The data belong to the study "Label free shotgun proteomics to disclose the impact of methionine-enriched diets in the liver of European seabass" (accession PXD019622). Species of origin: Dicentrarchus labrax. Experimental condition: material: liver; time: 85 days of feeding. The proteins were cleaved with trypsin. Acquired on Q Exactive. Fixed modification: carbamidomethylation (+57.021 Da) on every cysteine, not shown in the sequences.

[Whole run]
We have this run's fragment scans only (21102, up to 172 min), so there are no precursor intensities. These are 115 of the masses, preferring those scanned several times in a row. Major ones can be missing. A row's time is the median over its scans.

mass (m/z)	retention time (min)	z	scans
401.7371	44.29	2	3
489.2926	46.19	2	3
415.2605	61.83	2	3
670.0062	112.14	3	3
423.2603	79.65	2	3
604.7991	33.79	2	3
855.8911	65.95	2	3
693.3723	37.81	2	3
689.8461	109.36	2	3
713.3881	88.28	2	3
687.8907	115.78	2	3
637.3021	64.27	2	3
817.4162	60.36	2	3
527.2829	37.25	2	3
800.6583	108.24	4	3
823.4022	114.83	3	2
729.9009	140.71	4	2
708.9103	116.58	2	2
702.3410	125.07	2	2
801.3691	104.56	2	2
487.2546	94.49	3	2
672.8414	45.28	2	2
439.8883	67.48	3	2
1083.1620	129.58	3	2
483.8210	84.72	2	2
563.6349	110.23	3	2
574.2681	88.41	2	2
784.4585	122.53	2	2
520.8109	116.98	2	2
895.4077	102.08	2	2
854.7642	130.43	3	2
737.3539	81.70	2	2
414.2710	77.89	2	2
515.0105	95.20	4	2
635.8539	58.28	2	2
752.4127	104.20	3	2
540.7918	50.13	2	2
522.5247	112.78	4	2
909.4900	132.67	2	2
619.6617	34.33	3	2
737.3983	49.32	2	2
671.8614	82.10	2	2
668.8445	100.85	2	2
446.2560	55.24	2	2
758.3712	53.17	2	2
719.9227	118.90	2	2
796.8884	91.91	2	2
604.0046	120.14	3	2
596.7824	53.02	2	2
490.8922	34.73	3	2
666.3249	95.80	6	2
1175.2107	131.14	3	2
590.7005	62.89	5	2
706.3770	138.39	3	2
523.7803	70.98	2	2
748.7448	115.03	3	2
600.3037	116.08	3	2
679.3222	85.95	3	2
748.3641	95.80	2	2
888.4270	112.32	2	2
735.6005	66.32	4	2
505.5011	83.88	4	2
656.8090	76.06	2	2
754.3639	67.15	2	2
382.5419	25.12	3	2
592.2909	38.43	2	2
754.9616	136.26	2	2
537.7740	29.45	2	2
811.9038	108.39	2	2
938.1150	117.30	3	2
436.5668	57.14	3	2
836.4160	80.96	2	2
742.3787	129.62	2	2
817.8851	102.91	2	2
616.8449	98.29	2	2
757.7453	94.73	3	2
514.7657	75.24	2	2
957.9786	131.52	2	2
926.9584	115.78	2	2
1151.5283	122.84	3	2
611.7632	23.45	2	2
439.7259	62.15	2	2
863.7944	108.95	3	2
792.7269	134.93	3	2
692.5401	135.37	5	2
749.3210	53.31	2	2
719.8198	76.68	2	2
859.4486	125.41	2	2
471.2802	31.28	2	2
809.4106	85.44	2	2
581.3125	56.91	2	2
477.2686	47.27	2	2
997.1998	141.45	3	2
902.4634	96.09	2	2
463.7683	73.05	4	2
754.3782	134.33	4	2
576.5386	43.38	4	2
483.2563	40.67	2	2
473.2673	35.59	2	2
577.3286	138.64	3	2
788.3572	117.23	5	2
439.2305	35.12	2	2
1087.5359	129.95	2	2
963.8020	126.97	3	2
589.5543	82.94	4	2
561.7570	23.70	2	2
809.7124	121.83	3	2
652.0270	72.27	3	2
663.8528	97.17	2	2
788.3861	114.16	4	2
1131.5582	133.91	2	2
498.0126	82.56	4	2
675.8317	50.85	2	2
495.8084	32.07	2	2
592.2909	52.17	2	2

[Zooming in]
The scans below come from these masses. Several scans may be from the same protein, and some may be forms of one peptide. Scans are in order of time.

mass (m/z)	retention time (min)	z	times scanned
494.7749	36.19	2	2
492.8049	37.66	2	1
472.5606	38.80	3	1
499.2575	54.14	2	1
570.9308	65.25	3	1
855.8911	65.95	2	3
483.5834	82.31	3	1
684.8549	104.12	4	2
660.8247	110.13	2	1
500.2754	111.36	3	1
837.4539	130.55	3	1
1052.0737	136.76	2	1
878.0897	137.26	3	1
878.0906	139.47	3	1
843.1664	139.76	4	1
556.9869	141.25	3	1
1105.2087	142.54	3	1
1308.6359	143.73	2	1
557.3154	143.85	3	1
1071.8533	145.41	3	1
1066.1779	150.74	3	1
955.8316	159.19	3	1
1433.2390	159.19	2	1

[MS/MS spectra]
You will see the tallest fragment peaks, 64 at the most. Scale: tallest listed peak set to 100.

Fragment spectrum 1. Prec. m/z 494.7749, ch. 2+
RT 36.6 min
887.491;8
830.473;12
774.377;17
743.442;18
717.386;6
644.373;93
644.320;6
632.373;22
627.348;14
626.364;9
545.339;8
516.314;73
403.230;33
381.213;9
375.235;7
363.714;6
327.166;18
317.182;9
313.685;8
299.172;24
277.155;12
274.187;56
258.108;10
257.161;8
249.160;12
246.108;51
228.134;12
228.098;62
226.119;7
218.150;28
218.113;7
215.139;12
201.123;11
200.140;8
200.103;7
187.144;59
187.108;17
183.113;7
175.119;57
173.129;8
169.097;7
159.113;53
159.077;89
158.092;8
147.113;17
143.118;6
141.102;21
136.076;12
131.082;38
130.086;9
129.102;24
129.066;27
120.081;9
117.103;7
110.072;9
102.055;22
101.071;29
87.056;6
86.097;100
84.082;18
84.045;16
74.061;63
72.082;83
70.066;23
Possible sequences:
1. TGSVQLEVR: secure, 99%
Interpreted peaks: Imm-V 72.082; a1 74.061; Imm-E-H2O 84.045; Imm-L/I 86.097; Imm-Q 101.071; Imm-E 102.055; a2 131.082; y1-NH3 158.092; b2 159.077; int. SV-CO 159.113; int. SV-H2O 169.097; y1 175.119; int. SV 187.108; int. VQ-CO 200.140; a3 218.113; b3-H2O 228.098; int. VQ 228.134; b3 246.108; y2-NH3 257.161; y2 274.187; y5-H2O 2+ 313.685; b4-H2O 327.166; y6-NH3 2+ 363.714; y3 403.230; y4 516.314; y5-H2O 626.364; y5-NH3 627.348; y5 644.373; y6 743.442; y7 830.473; y8 887.491

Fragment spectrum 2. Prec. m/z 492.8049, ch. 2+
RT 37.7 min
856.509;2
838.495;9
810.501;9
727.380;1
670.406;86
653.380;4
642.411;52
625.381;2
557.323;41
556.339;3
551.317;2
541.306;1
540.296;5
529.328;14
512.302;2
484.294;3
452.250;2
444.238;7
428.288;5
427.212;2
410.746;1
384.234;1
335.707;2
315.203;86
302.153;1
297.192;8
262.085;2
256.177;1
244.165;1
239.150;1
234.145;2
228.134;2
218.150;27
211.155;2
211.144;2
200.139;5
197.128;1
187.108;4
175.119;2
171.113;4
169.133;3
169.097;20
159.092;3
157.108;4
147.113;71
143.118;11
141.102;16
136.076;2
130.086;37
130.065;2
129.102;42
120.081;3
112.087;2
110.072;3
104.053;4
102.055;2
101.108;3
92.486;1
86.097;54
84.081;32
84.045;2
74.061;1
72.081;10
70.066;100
Possible sequences:
1. RVMGLLPAK: secure, 99%
Interpreted peaks: Imm-P 70.066; Imm-V 72.081; Imm-K-NH3 84.081; Imm-L/I 86.097; Imm-K 101.108; Imm-M 104.053; Imm-R-NH3 112.087; y1-H2O 129.102; y1-NH3 130.086; int. PA-CO 141.102; int. GL-CO 143.118; y1 147.113; int. PA 169.097; int. GL 171.113; y2-H2O 200.139; int. LP 211.144; y2 218.150; b2-NH3 239.150; b2 256.177; y3-H2O 297.192; int. MGL 302.153; y3 315.203; b6 2+ 335.707; b7 2+ 384.234; b8-H2O 2+ 410.746; b4-NH3 427.212; y4 428.288; b4 444.238; p-NH3 2+ 484.294; a5 529.328; b5-NH3 540.296; b5 557.323; a6 642.411; b6-NH3 653.380; b6 670.406; a8 810.501; b8 838.495

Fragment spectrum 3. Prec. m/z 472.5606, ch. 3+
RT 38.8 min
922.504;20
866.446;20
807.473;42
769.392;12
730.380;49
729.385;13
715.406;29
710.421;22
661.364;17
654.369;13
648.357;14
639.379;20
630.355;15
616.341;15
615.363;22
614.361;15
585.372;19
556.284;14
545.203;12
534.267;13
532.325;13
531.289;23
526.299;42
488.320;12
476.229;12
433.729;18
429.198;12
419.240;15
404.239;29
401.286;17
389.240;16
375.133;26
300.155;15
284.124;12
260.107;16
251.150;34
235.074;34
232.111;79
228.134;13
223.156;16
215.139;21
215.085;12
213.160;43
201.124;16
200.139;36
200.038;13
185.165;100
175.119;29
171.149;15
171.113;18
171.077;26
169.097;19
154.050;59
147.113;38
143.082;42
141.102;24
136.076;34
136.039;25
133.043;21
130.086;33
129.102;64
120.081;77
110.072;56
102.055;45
Possible sequences:
1. SM[+15.9949]CVDPAIHLEK: secure, 99%
Interpreted peaks: Imm-E 102.055; Imm-H 110.072; y1-H2O 129.102; y1-NH3 130.086; Imm-C(cam) 133.043; y1 147.113; b2-CH4SO 171.077; b2 235.074; int. DPA 284.124; int. CVD 375.133; y3 389.240; y7 2+ 404.239; int. PAIH 419.240; y4 526.299; int. PAIHL 532.325; b5-CH4SO 545.203; y5 639.379; int. PAIHLE 661.364; y6 710.421; y7 807.473; y8 922.504

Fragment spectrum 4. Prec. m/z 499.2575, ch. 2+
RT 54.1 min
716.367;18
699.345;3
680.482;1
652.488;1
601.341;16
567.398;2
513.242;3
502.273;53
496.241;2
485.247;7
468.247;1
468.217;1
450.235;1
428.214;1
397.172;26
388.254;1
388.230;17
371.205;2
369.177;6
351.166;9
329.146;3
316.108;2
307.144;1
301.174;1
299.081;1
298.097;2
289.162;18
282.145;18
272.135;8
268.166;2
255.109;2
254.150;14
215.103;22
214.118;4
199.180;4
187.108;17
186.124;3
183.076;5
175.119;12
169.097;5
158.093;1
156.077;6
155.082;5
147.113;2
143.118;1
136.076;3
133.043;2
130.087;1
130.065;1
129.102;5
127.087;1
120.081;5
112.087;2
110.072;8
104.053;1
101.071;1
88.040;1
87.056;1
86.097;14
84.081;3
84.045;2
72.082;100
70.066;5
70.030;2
Possible sequences:
1. [-17.0265]-QAVDVNVNR: secure, 99%
Interpreted peaks: Imm-V 72.082; a1 84.045; Imm-N 87.056; Imm-D 88.040; Imm-Q 101.071; Imm-R-NH3 112.087; a2 155.082; y1-NH3 158.093; y1 175.119; b2 183.076; int. VN-CO 186.124; int. VD-CO 187.108; int. VN 214.118; int. VD 215.103; a3 254.150; y2-NH3 272.135; b3 282.145; y2 289.162; y5 2+ 301.174; int. DVN 329.146; a4 369.177; y3-NH3 371.205; y3 388.230; b4 397.172; int. VDVN 428.214; a5 468.247; y4-NH3 485.247; b5 496.241; y4 502.273; y5 601.341; y6-NH3 699.345; y6 716.367

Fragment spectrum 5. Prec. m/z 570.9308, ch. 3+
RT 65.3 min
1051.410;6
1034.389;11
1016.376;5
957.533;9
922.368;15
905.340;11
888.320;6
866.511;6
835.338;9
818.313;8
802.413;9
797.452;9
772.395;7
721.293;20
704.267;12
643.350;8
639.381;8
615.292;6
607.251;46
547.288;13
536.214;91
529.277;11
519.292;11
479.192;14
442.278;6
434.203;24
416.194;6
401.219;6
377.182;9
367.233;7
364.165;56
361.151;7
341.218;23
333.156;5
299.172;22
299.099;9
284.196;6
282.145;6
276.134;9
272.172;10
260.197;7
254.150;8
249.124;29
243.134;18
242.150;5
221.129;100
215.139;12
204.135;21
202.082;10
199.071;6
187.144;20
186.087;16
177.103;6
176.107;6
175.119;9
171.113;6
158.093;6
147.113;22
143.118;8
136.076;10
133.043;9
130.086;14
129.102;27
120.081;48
Possible sequences:
1. TFQGILESNNAGDCGK: secure, 99%
Interpreted peaks: Imm-F 120.081; y1-H2O 129.102; y1-NH3 130.086; Imm-C(cam) 133.043; int. GI-CO 143.118; y1 147.113; int. QG-CO 158.093; int. GI 171.113; int. QG 186.087; int. SN 202.082; y2 204.135; int. LE-CO 215.139; a2 221.129; int. LE 243.134; b2 249.124; int. FQ 276.134; int. GIL 284.196; int. QGI 299.172; int. FQG 333.156; y7 2+ 361.151; y3 364.165; b3 377.182; b4-H2O 416.194; b4 434.203; y4 479.192; a5 519.292; b5-H2O 529.277; y5 536.214; b5 547.288; y6 607.251; b6-NH3 643.350; y7-NH3 704.267; y7 721.293; b7-NH3 772.395; y8-NH3 818.313; y8 835.338; y9-NH3 905.340; y9 922.368; y10-NH3 1034.389; y10 1051.410

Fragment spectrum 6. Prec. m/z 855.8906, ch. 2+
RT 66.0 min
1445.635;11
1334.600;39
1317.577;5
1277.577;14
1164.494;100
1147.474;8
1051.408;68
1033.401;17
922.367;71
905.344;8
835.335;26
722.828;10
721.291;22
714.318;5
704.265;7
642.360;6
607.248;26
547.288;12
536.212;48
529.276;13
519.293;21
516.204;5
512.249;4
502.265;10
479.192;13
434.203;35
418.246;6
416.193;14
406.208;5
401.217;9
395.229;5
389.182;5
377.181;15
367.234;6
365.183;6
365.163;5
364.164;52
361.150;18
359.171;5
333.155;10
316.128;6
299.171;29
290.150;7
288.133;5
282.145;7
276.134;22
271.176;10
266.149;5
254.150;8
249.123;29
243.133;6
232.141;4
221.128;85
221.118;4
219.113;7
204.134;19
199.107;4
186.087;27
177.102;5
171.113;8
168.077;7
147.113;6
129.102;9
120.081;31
Same neutral mass as scan 5, at another charge. Shared peaks include that scan's y3, y4, y5, y6, y7, y8, y9 and y10.
Possible sequences:
1. TFQGILESNNAGDCGK: secure, 99%
Interpreted peaks: Imm-F 120.081; y1-H2O 129.102; y1 147.113; int. GI 171.113; int. QG 186.087; y2 204.134; a2 221.128; int. LE 243.133; b2 249.123; int. FQ 276.134; int. QGI 299.171; int. FQG 333.155; b3-H2O 359.171; y3 364.164; b3 377.181; a4 406.208; b4-H2O 416.193; b4 434.203; y4 479.192; a5 519.293; b5-H2O 529.276; y5 536.212; b5 547.288; y6 607.248; b6-H2O 642.360; y7-NH3 704.265; y7 721.291; y14-H2O 2+ 722.828; y8 835.335; y9-NH3 905.344; y9 922.367; y10-H2O 1033.401; y10 1051.408; y11-NH3 1147.474; y11 1164.494; y12 1277.577; y13-NH3 1317.577; y13 1334.600; y14-NH3 1445.635

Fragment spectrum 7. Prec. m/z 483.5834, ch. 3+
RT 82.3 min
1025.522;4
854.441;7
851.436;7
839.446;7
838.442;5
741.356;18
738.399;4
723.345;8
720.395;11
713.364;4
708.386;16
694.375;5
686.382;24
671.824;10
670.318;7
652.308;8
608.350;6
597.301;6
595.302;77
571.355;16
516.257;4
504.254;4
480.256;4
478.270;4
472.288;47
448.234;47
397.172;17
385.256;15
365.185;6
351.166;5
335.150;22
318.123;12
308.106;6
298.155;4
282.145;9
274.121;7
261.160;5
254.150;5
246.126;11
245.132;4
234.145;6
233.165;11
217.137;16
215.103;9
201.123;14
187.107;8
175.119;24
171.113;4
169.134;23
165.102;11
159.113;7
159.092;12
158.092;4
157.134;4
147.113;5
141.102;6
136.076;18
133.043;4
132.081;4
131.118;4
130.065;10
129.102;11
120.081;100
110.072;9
Possible sequences:
1. KSFYGSALFLCR: secure, 99%
Interpreted peaks: Imm-F 120.081; Imm-C(cam) 133.043; Imm-Y 136.076; y1-NH3 158.092; y1 175.119; int. LF-CO 233.165; int. LC-CO 246.126; int. LF 261.160; int. LC 274.121; y4 2+ 298.155; y2-NH3 318.123; y2 335.150; y3 448.234; y4 595.302; b6-H2O 652.308; b6 670.318; y5 708.386; a7 713.364; b7-H2O 723.345; b7 741.356; b8 854.441

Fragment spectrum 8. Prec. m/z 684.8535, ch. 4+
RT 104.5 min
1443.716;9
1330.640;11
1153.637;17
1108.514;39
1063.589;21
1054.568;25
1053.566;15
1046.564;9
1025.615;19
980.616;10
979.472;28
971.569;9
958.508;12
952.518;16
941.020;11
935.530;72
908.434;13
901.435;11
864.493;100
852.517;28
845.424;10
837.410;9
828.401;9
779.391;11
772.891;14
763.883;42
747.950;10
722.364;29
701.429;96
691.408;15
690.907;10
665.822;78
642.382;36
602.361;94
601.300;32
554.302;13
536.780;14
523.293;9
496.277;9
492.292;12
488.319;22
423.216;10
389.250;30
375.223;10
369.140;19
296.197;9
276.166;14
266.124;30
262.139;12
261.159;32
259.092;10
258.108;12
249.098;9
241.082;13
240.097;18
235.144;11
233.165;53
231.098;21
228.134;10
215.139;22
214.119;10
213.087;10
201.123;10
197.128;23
Possible sequences:
1. HQLITHDLNEELTEQAYVNVLTR: secure, 99%
Interpreted peaks: int. IT-H2O 197.128; int. TE-H2O 213.087; int. VN 214.119; int. IT 215.139; int. LN 228.134; int. TE 231.098; int. EQ-H2O 240.097; int. EE-H2O 241.082; b2-NH3 249.098; int. EQ 258.108; int. EE 259.092; b2 266.124; y2 276.166; y3 389.250; b7 2+ 423.216; y4 488.319; b4 492.292; y9-H2O 2+ 523.293; b9 2+ 536.780; b10 2+ 601.300; y5 602.361; b11 2+ 665.822; y6 701.429; b12 2+ 722.364; b13-H2O 2+ 763.883; b13 2+ 772.891; b7-NH3 828.401; b14 2+ 837.410; b7 845.424; y7 864.493; b15 2+ 901.435; y8 935.530; b8 958.508; y9-NH3 1046.564; y9 1063.589; b11 1330.640; b12 1443.716

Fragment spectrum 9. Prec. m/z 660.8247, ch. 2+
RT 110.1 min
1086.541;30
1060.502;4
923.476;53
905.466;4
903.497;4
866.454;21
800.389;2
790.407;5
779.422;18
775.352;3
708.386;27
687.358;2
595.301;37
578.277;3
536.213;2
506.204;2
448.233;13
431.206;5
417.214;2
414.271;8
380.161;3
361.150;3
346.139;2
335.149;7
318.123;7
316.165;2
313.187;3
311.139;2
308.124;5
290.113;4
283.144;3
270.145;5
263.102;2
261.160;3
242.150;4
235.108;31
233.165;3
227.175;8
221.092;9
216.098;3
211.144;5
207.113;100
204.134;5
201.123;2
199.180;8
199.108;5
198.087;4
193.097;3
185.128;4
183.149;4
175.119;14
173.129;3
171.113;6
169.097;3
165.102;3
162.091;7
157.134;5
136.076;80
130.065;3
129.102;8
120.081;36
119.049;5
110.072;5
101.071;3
Relative to scan 7, the neutral mass is about 128.09 Da lighter. The peaks in common include scan 7's y1, y2, y3, y4 and y5.
Possible sequences:
1. SFYGSALFLCR: secure, 99%
Interpreted peaks: Imm-F 120.081; Imm-Y 136.076; int. AL-CO 157.134; y1 175.119; int. AL 185.128; int. YG-CO 193.097; int. GSA-H2O 198.087; a2 207.113; int. GSA 216.098; int. YG 221.092; int. LF-CO 233.165; b2 235.108; int. LF 261.160; int. FY-CO 283.144; int. YGS-H2O 290.113; int. YGS 308.124; int. FY 311.139; y2-NH3 318.123; y2 335.149; b3-H2O 380.161; y3-NH3 431.206; y3 448.233; y4-NH3 578.277; y4 595.301; y5 708.386; y6 779.422; y7 866.454; y8-H2O 905.466; y8 923.476; y9 1086.541

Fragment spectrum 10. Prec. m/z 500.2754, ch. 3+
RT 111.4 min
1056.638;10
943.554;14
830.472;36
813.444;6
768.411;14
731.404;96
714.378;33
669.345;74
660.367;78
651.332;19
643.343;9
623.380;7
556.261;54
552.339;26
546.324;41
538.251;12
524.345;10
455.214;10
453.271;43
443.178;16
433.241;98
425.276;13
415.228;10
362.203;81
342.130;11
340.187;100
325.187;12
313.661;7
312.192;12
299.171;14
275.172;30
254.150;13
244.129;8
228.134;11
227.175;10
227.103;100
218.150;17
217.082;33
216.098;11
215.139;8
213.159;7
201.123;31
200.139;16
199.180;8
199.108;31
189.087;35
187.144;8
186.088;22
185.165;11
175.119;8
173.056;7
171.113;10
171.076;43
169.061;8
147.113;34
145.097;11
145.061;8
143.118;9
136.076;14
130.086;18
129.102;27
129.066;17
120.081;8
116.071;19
Possible sequences:
1. TDPELLVANLASGAK: secure, 99%
Interpreted peaks: int. GA 129.066; y1-H2O 129.102; y1-NH3 130.086; int. VA-CO 143.118; int. SG 145.061; y1 147.113; int. VA 171.113; int. LV-CO 185.165; int. AN 186.088; a2 189.087; int. PE-CO 199.108; int. LL-CO 199.180; y2-H2O 200.139; y2-NH3 201.123; int. LV 213.159; int. ASG 216.098; b2 217.082; y2 218.150; int. PE 227.103; int. LL 227.175; int. NL 228.134; y3 275.172; int. ANL 299.171; int. PEL 340.187; int. DPE 342.130; y4 362.203; y5-H2O 415.228; y5 433.241; b4 443.178; int. PELL 453.271; int. DPEL 455.214; b5-H2O 538.251; y6 546.324; int. PELLV 552.339; b5 556.261; int. PELLVA 623.380; y7-NH3 643.343; b6-H2O 651.332; y7 660.367; b6 669.345; y8-NH3 714.378; y8 731.404; b7 768.411; y9-NH3 813.444; y9 830.472; y10 943.554; y11 1056.638

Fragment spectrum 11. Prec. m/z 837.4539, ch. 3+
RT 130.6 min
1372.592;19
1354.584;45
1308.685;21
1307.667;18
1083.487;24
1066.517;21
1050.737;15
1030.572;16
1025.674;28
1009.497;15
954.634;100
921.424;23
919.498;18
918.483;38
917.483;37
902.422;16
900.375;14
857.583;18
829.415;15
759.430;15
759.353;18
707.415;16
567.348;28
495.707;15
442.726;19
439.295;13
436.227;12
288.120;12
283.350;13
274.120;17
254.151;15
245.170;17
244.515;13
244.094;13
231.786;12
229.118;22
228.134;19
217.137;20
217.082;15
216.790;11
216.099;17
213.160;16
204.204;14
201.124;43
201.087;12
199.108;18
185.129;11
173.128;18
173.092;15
Possible sequences:
1. SAGVAFHSYYMASIAPTLLAALKK: probable, 90%
Interpreted peaks: b3 216.099; int. AGV 228.134; int. PTLLAA 567.348; y8 857.583; b9-H2O 902.422; y9 954.634; y10 1025.674; b10 1083.487; b13-H2O 1354.584; b13 1372.592

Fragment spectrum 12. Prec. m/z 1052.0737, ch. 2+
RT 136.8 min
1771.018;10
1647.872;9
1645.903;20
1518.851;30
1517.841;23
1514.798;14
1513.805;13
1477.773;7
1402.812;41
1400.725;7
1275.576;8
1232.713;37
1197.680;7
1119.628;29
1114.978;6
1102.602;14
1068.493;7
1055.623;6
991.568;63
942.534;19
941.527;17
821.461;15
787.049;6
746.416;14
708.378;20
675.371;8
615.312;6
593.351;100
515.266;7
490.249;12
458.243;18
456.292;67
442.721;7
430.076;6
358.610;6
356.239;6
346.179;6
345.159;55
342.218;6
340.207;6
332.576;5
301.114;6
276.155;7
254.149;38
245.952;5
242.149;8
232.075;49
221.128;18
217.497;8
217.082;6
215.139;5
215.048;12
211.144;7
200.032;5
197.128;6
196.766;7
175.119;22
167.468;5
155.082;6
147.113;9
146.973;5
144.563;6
Possible sequences:
1. ACLLQDGLLQGLLDHPALR: secure, 99%
Interpreted peaks: y1 175.119; b2 232.075; int. LQ 242.149; int. QDG 301.114; b3 345.159; y4 456.292; b4 458.243; int. CLLQ 515.266; y5 593.351; y6 708.378; y7 821.461; y9 991.568; y10-NH3 1102.602; y10 1119.628; y11 1232.713; y13 1402.812; y14 1517.841; y14 13C 1518.851; y15 1645.903

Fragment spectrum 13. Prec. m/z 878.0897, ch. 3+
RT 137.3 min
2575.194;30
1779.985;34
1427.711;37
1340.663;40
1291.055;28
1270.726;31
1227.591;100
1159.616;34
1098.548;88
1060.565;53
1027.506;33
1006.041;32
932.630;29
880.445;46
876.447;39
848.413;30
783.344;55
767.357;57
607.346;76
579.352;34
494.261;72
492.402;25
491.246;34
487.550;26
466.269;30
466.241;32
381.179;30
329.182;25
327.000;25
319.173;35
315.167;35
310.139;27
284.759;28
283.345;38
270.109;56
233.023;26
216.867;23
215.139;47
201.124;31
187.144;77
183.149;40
Possible sequences:
1. LPPDAIPGDLALQQCM[+15.9949]LGMEFSGR: probable, 90%
Interpreted peaks: a2 183.149; int. PGD 270.109; int. PPD 310.139; y3 319.173; int. PPDA 381.179; y4 466.241; a5 466.269; b5 494.261; a6 579.352; b6 607.346; y7 783.344; b9 876.447; b11 1060.565
Further peaks fit a co-eluting peptide: TLNSLEAFIFETQDK/2 at m/z 878.45, with b2 215.139; b3 329.182; y4 491.246; y6 767.357; y7 880.445; y8 1027.506; y9 1098.548; y10 1227.591; y12 1427.711

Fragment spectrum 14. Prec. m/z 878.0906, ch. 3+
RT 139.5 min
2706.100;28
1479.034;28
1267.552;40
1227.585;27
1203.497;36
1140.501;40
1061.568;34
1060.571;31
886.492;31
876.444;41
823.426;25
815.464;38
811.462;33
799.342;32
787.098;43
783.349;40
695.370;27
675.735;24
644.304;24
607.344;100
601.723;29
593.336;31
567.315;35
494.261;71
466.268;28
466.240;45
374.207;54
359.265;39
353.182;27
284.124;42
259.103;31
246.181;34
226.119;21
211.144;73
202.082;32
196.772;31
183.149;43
The same precursor as scan 13, but 2 min later. Recurring here: that scan's b5, b6, b9, b11, y4 and y7.
Possible sequences:
1. LPPDAIPGDLALQQCM[+15.9949]LGMEFSGR: favoured, 80%
2. LPPDAIPGDLALQQCMLGM[+15.9949]EFSGR: outside chance, 10%
Too few site-determining ions to place the modification firmly.
Interpreted peaks for the leading candidate: a2 183.149; b2 211.144; int. PDA 284.124; y4 466.240; a5 466.268; b5 494.261; int. PGDLAL 567.315; b6 607.344; y7 783.349; b9 876.444; b11 1060.571; b11 13C 1061.568; y10 1203.497; y11-CH4SO 1267.552

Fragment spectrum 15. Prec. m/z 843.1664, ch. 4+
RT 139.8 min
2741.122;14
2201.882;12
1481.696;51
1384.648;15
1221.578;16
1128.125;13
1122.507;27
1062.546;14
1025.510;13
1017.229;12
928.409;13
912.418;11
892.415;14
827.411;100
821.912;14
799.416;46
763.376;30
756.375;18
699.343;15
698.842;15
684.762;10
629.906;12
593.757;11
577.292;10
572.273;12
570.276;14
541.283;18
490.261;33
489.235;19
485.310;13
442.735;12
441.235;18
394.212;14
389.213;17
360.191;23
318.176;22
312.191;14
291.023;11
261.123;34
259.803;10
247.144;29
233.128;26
Possible sequences:
1. RQQQQSAPTLEEFVFVPYVETECLTANGK: secure, 99%
Interpreted peaks: int. PY-CO 233.128; int. FV 247.144; int. PY 261.123; int. PTL 312.191; y3 318.176; int. VPY 360.191; y4 389.213; int. FVF 394.212; int. PTLE 441.235; int. PYVE 489.235; y5 490.261; b4 541.283; int. PTLEE 570.276; b12 2+ 698.842; b12 2+ 13C 699.343; b6 756.375; y7 763.376; a7 799.416; b14 2+ 821.912; b7 827.411; y8 892.415; b9 1025.510; y10 1122.507; y11 1221.578; y12 1384.648; y13 1481.696

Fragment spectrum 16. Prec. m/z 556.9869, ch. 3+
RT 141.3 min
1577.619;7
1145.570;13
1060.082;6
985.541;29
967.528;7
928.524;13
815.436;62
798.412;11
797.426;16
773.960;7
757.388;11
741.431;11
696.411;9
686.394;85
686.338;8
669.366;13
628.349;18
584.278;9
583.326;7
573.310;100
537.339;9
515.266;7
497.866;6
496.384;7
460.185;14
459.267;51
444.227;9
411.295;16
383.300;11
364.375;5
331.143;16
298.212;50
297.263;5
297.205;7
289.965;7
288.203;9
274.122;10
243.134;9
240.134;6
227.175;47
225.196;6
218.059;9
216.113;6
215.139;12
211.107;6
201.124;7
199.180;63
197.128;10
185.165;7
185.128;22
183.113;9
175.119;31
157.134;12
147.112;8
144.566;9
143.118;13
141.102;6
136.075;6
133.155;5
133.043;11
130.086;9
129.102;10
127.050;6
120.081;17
Possible sequences:
1. LLALLCGLELNGNLR: secure, 99%
Interpreted peaks: Imm-C(cam) 133.043; int. LA-CO 157.134; y1 175.119; int. LA 185.128; a2 199.180; int. LE-CO 215.139; int. CG 218.059; b2 227.175; int. LE 243.134; int. LC 274.122; y2 288.203; b3 298.212; int. LCG 331.143; a4 383.300; b4 411.295; int. LLCG 444.227; y4 459.267; int. CGLE 460.185; y5 573.310; y6-NH3 669.366; y6 686.394; b7 741.431; y7-H2O 797.426; y7-NH3 798.412; y7 815.436; y8 928.524; y9-H2O 967.528; y9 985.541; y10 1145.570

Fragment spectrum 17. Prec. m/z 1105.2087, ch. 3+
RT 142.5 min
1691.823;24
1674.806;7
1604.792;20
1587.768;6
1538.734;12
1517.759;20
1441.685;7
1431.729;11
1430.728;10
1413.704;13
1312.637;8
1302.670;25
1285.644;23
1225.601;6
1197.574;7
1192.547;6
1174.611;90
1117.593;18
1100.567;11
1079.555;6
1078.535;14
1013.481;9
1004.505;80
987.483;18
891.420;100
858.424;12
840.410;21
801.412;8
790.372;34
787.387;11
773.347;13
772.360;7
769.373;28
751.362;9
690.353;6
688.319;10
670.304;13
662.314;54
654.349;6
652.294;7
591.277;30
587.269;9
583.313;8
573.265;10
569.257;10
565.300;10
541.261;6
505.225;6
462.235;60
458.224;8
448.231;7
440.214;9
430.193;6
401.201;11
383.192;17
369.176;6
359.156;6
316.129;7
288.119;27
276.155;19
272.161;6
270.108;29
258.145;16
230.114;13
Possible sequences:
1. GETLGETVAFLSSTTQSSSQQGLLTQAEWEK: secure, 99%
Interpreted peaks: int. TQ 230.114; y2-H2O 258.145; b3-H2O 270.108; int. TLG 272.161; y2 276.155; b3 288.119; int. EW 316.129; b4-H2O 383.192; b4 401.201; int. TQAE 430.193; b5-H2O 440.214; b5 458.224; y3 462.235; b6-H2O 569.257; y4-H2O 573.265; b6 587.269; y4 591.277; y5 662.314; b7-H2O 670.304; b7 688.319; b8-H2O 769.373; y6-H2O 772.360; y6-NH3 773.347; b8 787.387; y6 790.372; b9-H2O 840.410; b9 858.424; y7 891.420; b10-H2O 987.483; y8 1004.505; b11-H2O 1100.567; y9 1117.593; y10 1174.611; y11-NH3 1285.644; y11 1302.670; y12-NH3 1413.704; y12 1430.728; y12 13C 1431.729; y13 1517.759; y14-NH3 1587.768; y14 1604.792; y15-NH3 1674.806; y15 1691.823

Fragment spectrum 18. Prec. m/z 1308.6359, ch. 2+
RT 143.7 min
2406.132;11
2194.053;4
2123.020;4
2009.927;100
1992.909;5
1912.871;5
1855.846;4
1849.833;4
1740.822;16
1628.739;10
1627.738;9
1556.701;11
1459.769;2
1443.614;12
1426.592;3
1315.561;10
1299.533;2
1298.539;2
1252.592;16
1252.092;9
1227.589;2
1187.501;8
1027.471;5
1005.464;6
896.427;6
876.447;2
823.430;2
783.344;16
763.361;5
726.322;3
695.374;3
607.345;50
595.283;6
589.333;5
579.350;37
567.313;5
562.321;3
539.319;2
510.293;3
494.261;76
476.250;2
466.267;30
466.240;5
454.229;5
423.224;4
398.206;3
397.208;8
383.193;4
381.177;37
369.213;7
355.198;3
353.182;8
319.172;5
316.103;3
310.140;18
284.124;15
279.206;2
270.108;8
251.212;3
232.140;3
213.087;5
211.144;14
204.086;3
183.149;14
Compared with scan 13, the neutral mass is about 15.99 Da lighter. Shared peaks include that scan's b5, b6, b9, y3, y4 and y7.
Possible sequences:
1. LPPDAIPGDLALQQCMLGMEFSGR: secure, 99%
Interpreted peaks: a2 183.149; b2 211.144; int. PD 213.087; y2 232.140; int. PGD 270.108; int. PDA 284.124; int. PPD 310.140; y3 319.172; int. PPDA 381.177; int. IPGD 383.193; int. PDAI 397.208; b4 423.224; int. PGDLA 454.229; y4 466.240; a5 466.267; b5-H2O 476.250; b5 494.261; int. PGDLAL 567.313; a6 579.350; b6-H2O 589.333; y5 595.283; b6 607.345; y6 726.322; y7 783.344; b9 876.447; y8 896.427; y18 2+ 1005.464; y9 1027.471; y10 1187.501; y23 2+ 1252.092; y23 2+ 13C 1252.592; y11-NH3 1298.539; y11-NH3 13C 1299.533; y11 1315.561; y12-NH3 1426.592; y12 1443.614; y13 1556.701; y14 1627.738; y14 13C 1628.739; y15 1740.822; y16 1855.846; y17 1912.871; y18-NH3 1992.909; y18 2009.927; y19 2123.020; y20 2194.053; y22 2406.132

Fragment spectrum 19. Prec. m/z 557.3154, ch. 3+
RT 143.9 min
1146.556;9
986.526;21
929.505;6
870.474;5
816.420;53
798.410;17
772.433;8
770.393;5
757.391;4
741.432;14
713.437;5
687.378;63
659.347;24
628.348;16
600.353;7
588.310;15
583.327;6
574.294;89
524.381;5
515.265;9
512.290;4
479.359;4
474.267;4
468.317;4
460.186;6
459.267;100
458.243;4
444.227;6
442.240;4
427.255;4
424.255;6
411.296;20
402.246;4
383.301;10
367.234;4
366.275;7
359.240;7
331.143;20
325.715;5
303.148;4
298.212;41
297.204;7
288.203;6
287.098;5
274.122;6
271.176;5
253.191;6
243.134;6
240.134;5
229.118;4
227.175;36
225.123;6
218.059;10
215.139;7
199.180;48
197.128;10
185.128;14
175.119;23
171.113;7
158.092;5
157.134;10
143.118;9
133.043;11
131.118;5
Compared with scan 16, the neutral mass is about 0.99 Da heavier. Shared peaks include scan 16's b2, b3, b4, b7, y1, y2 and y4. Moved by the same mass: scan 16's y5 to 574.294, y6 to 687.378, y7 to 816.420, y8 to 929.505, y9 to 986.526.
Possible sequences:
1. LLALLCGLELN[+0.9840]GNLR: secure, 99%
Interpreted peaks: Imm-C(cam) 133.043; int. GL-CO 143.118; int. LA-CO 157.134; y1-NH3 158.092; int. GL 171.113; y1 175.119; int. LA 185.128; a2 199.180; int. LE-CO 215.139; int. CG 218.059; int. LE-H2O 225.123; b2 227.175; int. LN[+0.9840] 229.118; int. LE 243.134; y2-NH3 271.176; int. LC 274.122; int. N[+0.9840]GN 287.098; y2 288.203; b3 298.212; int. LCG 331.143; a4 383.301; y3 402.246; b4 411.296; y4-NH3 442.240; int. LLCG 444.227; y12 3+ 458.243; y4 459.267; int. CGLE 460.186; b5 524.381; y5 574.294; y6 687.378; a7 713.437; b7 741.432; y7-H2O 798.410; y7 816.420; y8 929.505; y9 986.526; y10 1146.556

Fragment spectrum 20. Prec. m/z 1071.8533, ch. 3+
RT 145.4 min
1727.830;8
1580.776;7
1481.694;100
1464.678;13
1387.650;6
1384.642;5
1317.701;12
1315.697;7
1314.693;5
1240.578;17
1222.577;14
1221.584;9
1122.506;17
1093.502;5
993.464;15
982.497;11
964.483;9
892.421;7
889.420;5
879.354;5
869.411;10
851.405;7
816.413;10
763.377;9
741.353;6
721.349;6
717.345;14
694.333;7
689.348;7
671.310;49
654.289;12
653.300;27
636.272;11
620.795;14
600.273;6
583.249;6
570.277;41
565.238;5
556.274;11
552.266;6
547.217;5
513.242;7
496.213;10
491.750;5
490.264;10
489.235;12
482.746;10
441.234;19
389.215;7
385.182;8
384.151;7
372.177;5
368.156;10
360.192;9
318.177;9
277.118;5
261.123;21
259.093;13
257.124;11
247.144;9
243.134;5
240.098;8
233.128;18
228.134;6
Relative to scan 15, the neutral mass is about 156.10 Da lighter. Shared peaks include scan 15's y4, y5, y7, y8, y10, y11, y12 and y13. Shifted by that mass: that scan's b4 to 385.182 (b3 here), b6 to 600.273 (b5 here), b7 to 671.310 (b6 here), b9 to 869.411 (b8 here).
Possible sequences:
1. QQQQSAPTLEEFVFVPYVETECLTANGK: secure, 99%
Interpreted peaks: int. PY-CO 233.128; b2-NH3 240.098; int. LE 243.134; int. FV 247.144; b2 257.124; int. EE 259.093; int. PY 261.123; int. EF 277.118; y3 318.177; int. VPY 360.192; b3-NH3 368.156; int. LEE 372.177; b3 385.182; y4 389.215; int. PTLE 441.234; int. PYVE 489.235; y5 490.264; b4-NH3 496.213; b4 513.242; int. PTLEE 570.277; b5-NH3 583.249; b5 600.273; b6-H2O 653.300; b6-NH3 654.289; b6 671.310; int. PTLEEF 717.345; y13 2+ 741.353; y7 763.377; b8-H2O 851.405; b8 869.411; y8 892.421; b9-H2O 964.483; b9 982.497; y9 993.464; y10 1122.506; y11 1221.584; b11-H2O 1222.577; b11 1240.578; y12 1384.642; b12 1387.650; y13-NH3 1464.678; y13 1481.694; y14 1580.776; y15 1727.830

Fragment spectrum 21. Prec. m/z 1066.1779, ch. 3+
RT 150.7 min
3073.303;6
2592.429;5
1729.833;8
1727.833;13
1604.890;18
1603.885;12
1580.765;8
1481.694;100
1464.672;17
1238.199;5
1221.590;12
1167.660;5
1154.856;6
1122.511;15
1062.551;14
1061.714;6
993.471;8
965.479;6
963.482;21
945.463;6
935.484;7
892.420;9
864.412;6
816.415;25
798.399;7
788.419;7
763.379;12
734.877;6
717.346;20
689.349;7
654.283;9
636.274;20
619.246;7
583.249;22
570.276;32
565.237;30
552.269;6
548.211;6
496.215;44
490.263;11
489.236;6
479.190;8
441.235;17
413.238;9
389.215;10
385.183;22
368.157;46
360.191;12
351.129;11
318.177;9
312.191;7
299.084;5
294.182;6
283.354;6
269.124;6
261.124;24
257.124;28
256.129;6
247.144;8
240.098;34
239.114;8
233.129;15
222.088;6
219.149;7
Against scan 20, the neutral mass is about 17.03 Da lighter. Recurring here: scan 20's y7, y8, y9, y10, y11, y13, y14 and y15. Moved by the same mass: scan 20's b2 to 240.098, b3 to 368.157, b4 to 496.215, b5 to 583.249, b6 to 654.283.
Possible sequences:
1. [-17.0265]-QQQQSAPTLEEFVFVPYVETECLTANGK: secure, 99%
Interpreted peaks: int. FV-CO 219.149; b2-H2O 222.088; int. PY-CO 233.129; b2 240.098; int. FV 247.144; int. SAP 256.129; int. QQ 257.124; int. PY 261.124; int. PTL-H2O 294.182; int. PTL 312.191; y3 318.177; b3-NH3 351.129; int. VPY 360.191; b3 368.157; int. QQQ 385.183; y4 389.215; int. PTLE 441.235; b4-NH3 479.190; int. PYVE 489.236; y5 490.263; b4 496.215; b5-H2O 565.237; int. PTLEE 570.276; b5 583.249; b6-H2O 636.274; b6 654.283; int. PTLEEF 717.346; y7 763.379; y8 892.420; b9 965.479; y9 993.471; y10 1122.511; y11 1221.590; y13-NH3 1464.672; y13 1481.694; y14 1580.765; y15 1727.833

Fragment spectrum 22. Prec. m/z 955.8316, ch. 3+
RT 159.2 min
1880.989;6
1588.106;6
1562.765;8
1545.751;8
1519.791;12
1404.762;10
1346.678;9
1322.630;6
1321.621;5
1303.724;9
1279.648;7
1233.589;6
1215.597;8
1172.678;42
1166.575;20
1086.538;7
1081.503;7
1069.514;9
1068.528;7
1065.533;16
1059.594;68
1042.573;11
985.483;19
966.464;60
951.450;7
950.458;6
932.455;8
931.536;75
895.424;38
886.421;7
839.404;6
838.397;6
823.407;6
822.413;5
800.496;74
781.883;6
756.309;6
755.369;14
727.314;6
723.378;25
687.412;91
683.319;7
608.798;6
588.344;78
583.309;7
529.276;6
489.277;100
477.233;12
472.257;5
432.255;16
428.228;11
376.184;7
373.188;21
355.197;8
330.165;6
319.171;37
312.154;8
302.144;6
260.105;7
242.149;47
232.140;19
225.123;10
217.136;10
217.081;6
Possible sequences:
1. LQWTGNWVTFLDTMLQMIVVGLSGR: secure, 99%
Interpreted peaks: int. DT 217.081; b2-NH3 225.123; y2 232.140; b2 242.149; int. QM 260.105; y3-NH3 302.144; int. LDT-H2O 312.154; y3 319.171; int. LDT 330.165; int. MLQ 373.188; int. FLD 376.184; b3 428.228; y4 432.255; int. QMIV 472.257; int. TFLD 477.233; y5 489.277; b4 529.276; y6 588.344; b6-NH3 683.319; y7 687.412; y8 800.496; b7 886.421; y9 931.536; b8 985.483; y10-NH3 1042.573; y10 1059.594; b9-H2O 1068.528; b9-NH3 1069.514; b9 1086.538; y11 1172.678; b10-H2O 1215.597; y12 1303.724; b11 1346.678; y13 1404.762; y14 1519.791; b13 1562.765; y17 1880.989

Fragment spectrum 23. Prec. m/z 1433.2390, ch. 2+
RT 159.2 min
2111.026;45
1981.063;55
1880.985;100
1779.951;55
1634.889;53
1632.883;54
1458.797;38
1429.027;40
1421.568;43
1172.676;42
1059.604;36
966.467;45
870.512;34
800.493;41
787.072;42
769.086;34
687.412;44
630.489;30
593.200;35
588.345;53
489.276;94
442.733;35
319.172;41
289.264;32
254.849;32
The same neutral mass as scan 22, at another charge and at about the same time. Shared peaks include scan 22's y3, y5, y6, y7, y8, y10, y11 and y17.
Possible sequences:
1. LQWTGNWVTFLDTMLQMIVVGLSGR: probable, 90%
Interpreted peaks: y3 319.172; y5 489.276; y6 588.345; y7 687.412; y8 800.493; y10 1059.604; y11 1172.676; y15 1632.883; y16 1779.951; y17 1880.985

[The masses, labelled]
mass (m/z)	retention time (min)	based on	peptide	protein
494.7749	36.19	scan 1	TGSVQLEVR	Fatty acid synthase (A0A8C4H7N3)
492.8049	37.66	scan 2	RVMGLLPAK	Fatty acid synthase (A0A8C4H7N3)
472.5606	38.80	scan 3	SM[+15.9949]CVDPAIHLEK	Fatty acid synthase (A0A8C4H7N3)
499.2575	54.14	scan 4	[-17.0265]-QAVDVNVNR	Fatty acid synthase (A0A8C4H7N3)
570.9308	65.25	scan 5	TFQGILESNNAGDCGK	Fatty acid synthase (A0A8C4H7N3)
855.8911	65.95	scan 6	TFQGILESNNAGDCGK	Fatty acid synthase (A0A8C4H7N3)
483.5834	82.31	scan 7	KSFYGSALFLCR	Fatty acid synthase (A0A8C4H7N3)
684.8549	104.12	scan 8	HQLITHDLNEELTEQAYVNVLTR	Fatty acid synthase (A0A8C4H7N3)
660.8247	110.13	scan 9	SFYGSALFLCR	Fatty acid synthase (A0A8C4H7N3)
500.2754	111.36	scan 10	TDPELLVANLASGAK	Fatty acid synthase (A0A8C4H7N3)
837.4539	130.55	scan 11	SAGVAFHSYYMASIAPTLLAALKK	Fatty acid synthase (A0A8C4H7N3)
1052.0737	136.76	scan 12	ACLLQDGLLQGLLDHPALR	Fatty acid synthase (A0A8C4H7N3)
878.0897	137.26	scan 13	LPPDAIPGDLALQQCM[+15.9949]LGMEFSGR	Fatty acid synthase (A0A8C4H7N3)
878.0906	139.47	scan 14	LPPDAIPGDLALQQCM[+15.9949]LGMEFSGR (site uncertain)	Fatty acid synthase (A0A8C4H7N3)
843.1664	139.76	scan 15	RQQQQSAPTLEEFVFVPYVETECLTANGK	Fatty acid synthase (A0A8C4H7N3)
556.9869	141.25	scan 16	LLALLCGLELNGNLR	Fatty acid synthase (A0A8C4H7N3)
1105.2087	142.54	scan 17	GETLGETVAFLSSTTQSSSQQGLLTQAEWEK	Fatty acid synthase (A0A8C4H7N3)
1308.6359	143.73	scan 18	LPPDAIPGDLALQQCMLGMEFSGR	Fatty acid synthase (A0A8C4H7N3)
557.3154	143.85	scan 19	LLALLCGLELN[+0.9840]GNLR	Fatty acid synthase (A0A8C4H7N3)
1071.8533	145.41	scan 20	QQQQSAPTLEEFVFVPYVETECLTANGK	Fatty acid synthase (A0A8C4H7N3)
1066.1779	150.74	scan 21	[-17.0265]-QQQQSAPTLEEFVFVPYVETECLTANGK	Fatty acid synthase (A0A8C4H7N3)
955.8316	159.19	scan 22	LQWTGNWVTFLDTMLQMIVVGLSGR	Fatty acid synthase (A0A8C4H7N3)
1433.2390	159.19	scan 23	LQWTGNWVTFLDTMLQMIVVGLSGR	Fatty acid synthase (A0A8C4H7N3)

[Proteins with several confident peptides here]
- Scans 1, 2, 3, 4, 5, 6, 7, 8, 9, 10, 11, 12, 13, 14, 15, 16, 17, 18, 19, 20, 21, 22 and 23: 17 peptides of Fatty acid synthase (A0A8C4H7N3). These scans cover residues 654-677, 906-914, 985-1025, 1035-1046, 1055-1063, 1086-1114, 1166-1180, 1192-1210, 1311-1325, 1338-1368, 1382-1393, 1503-1525, 1570-1593 and 1599-1607 of its 2495 residues.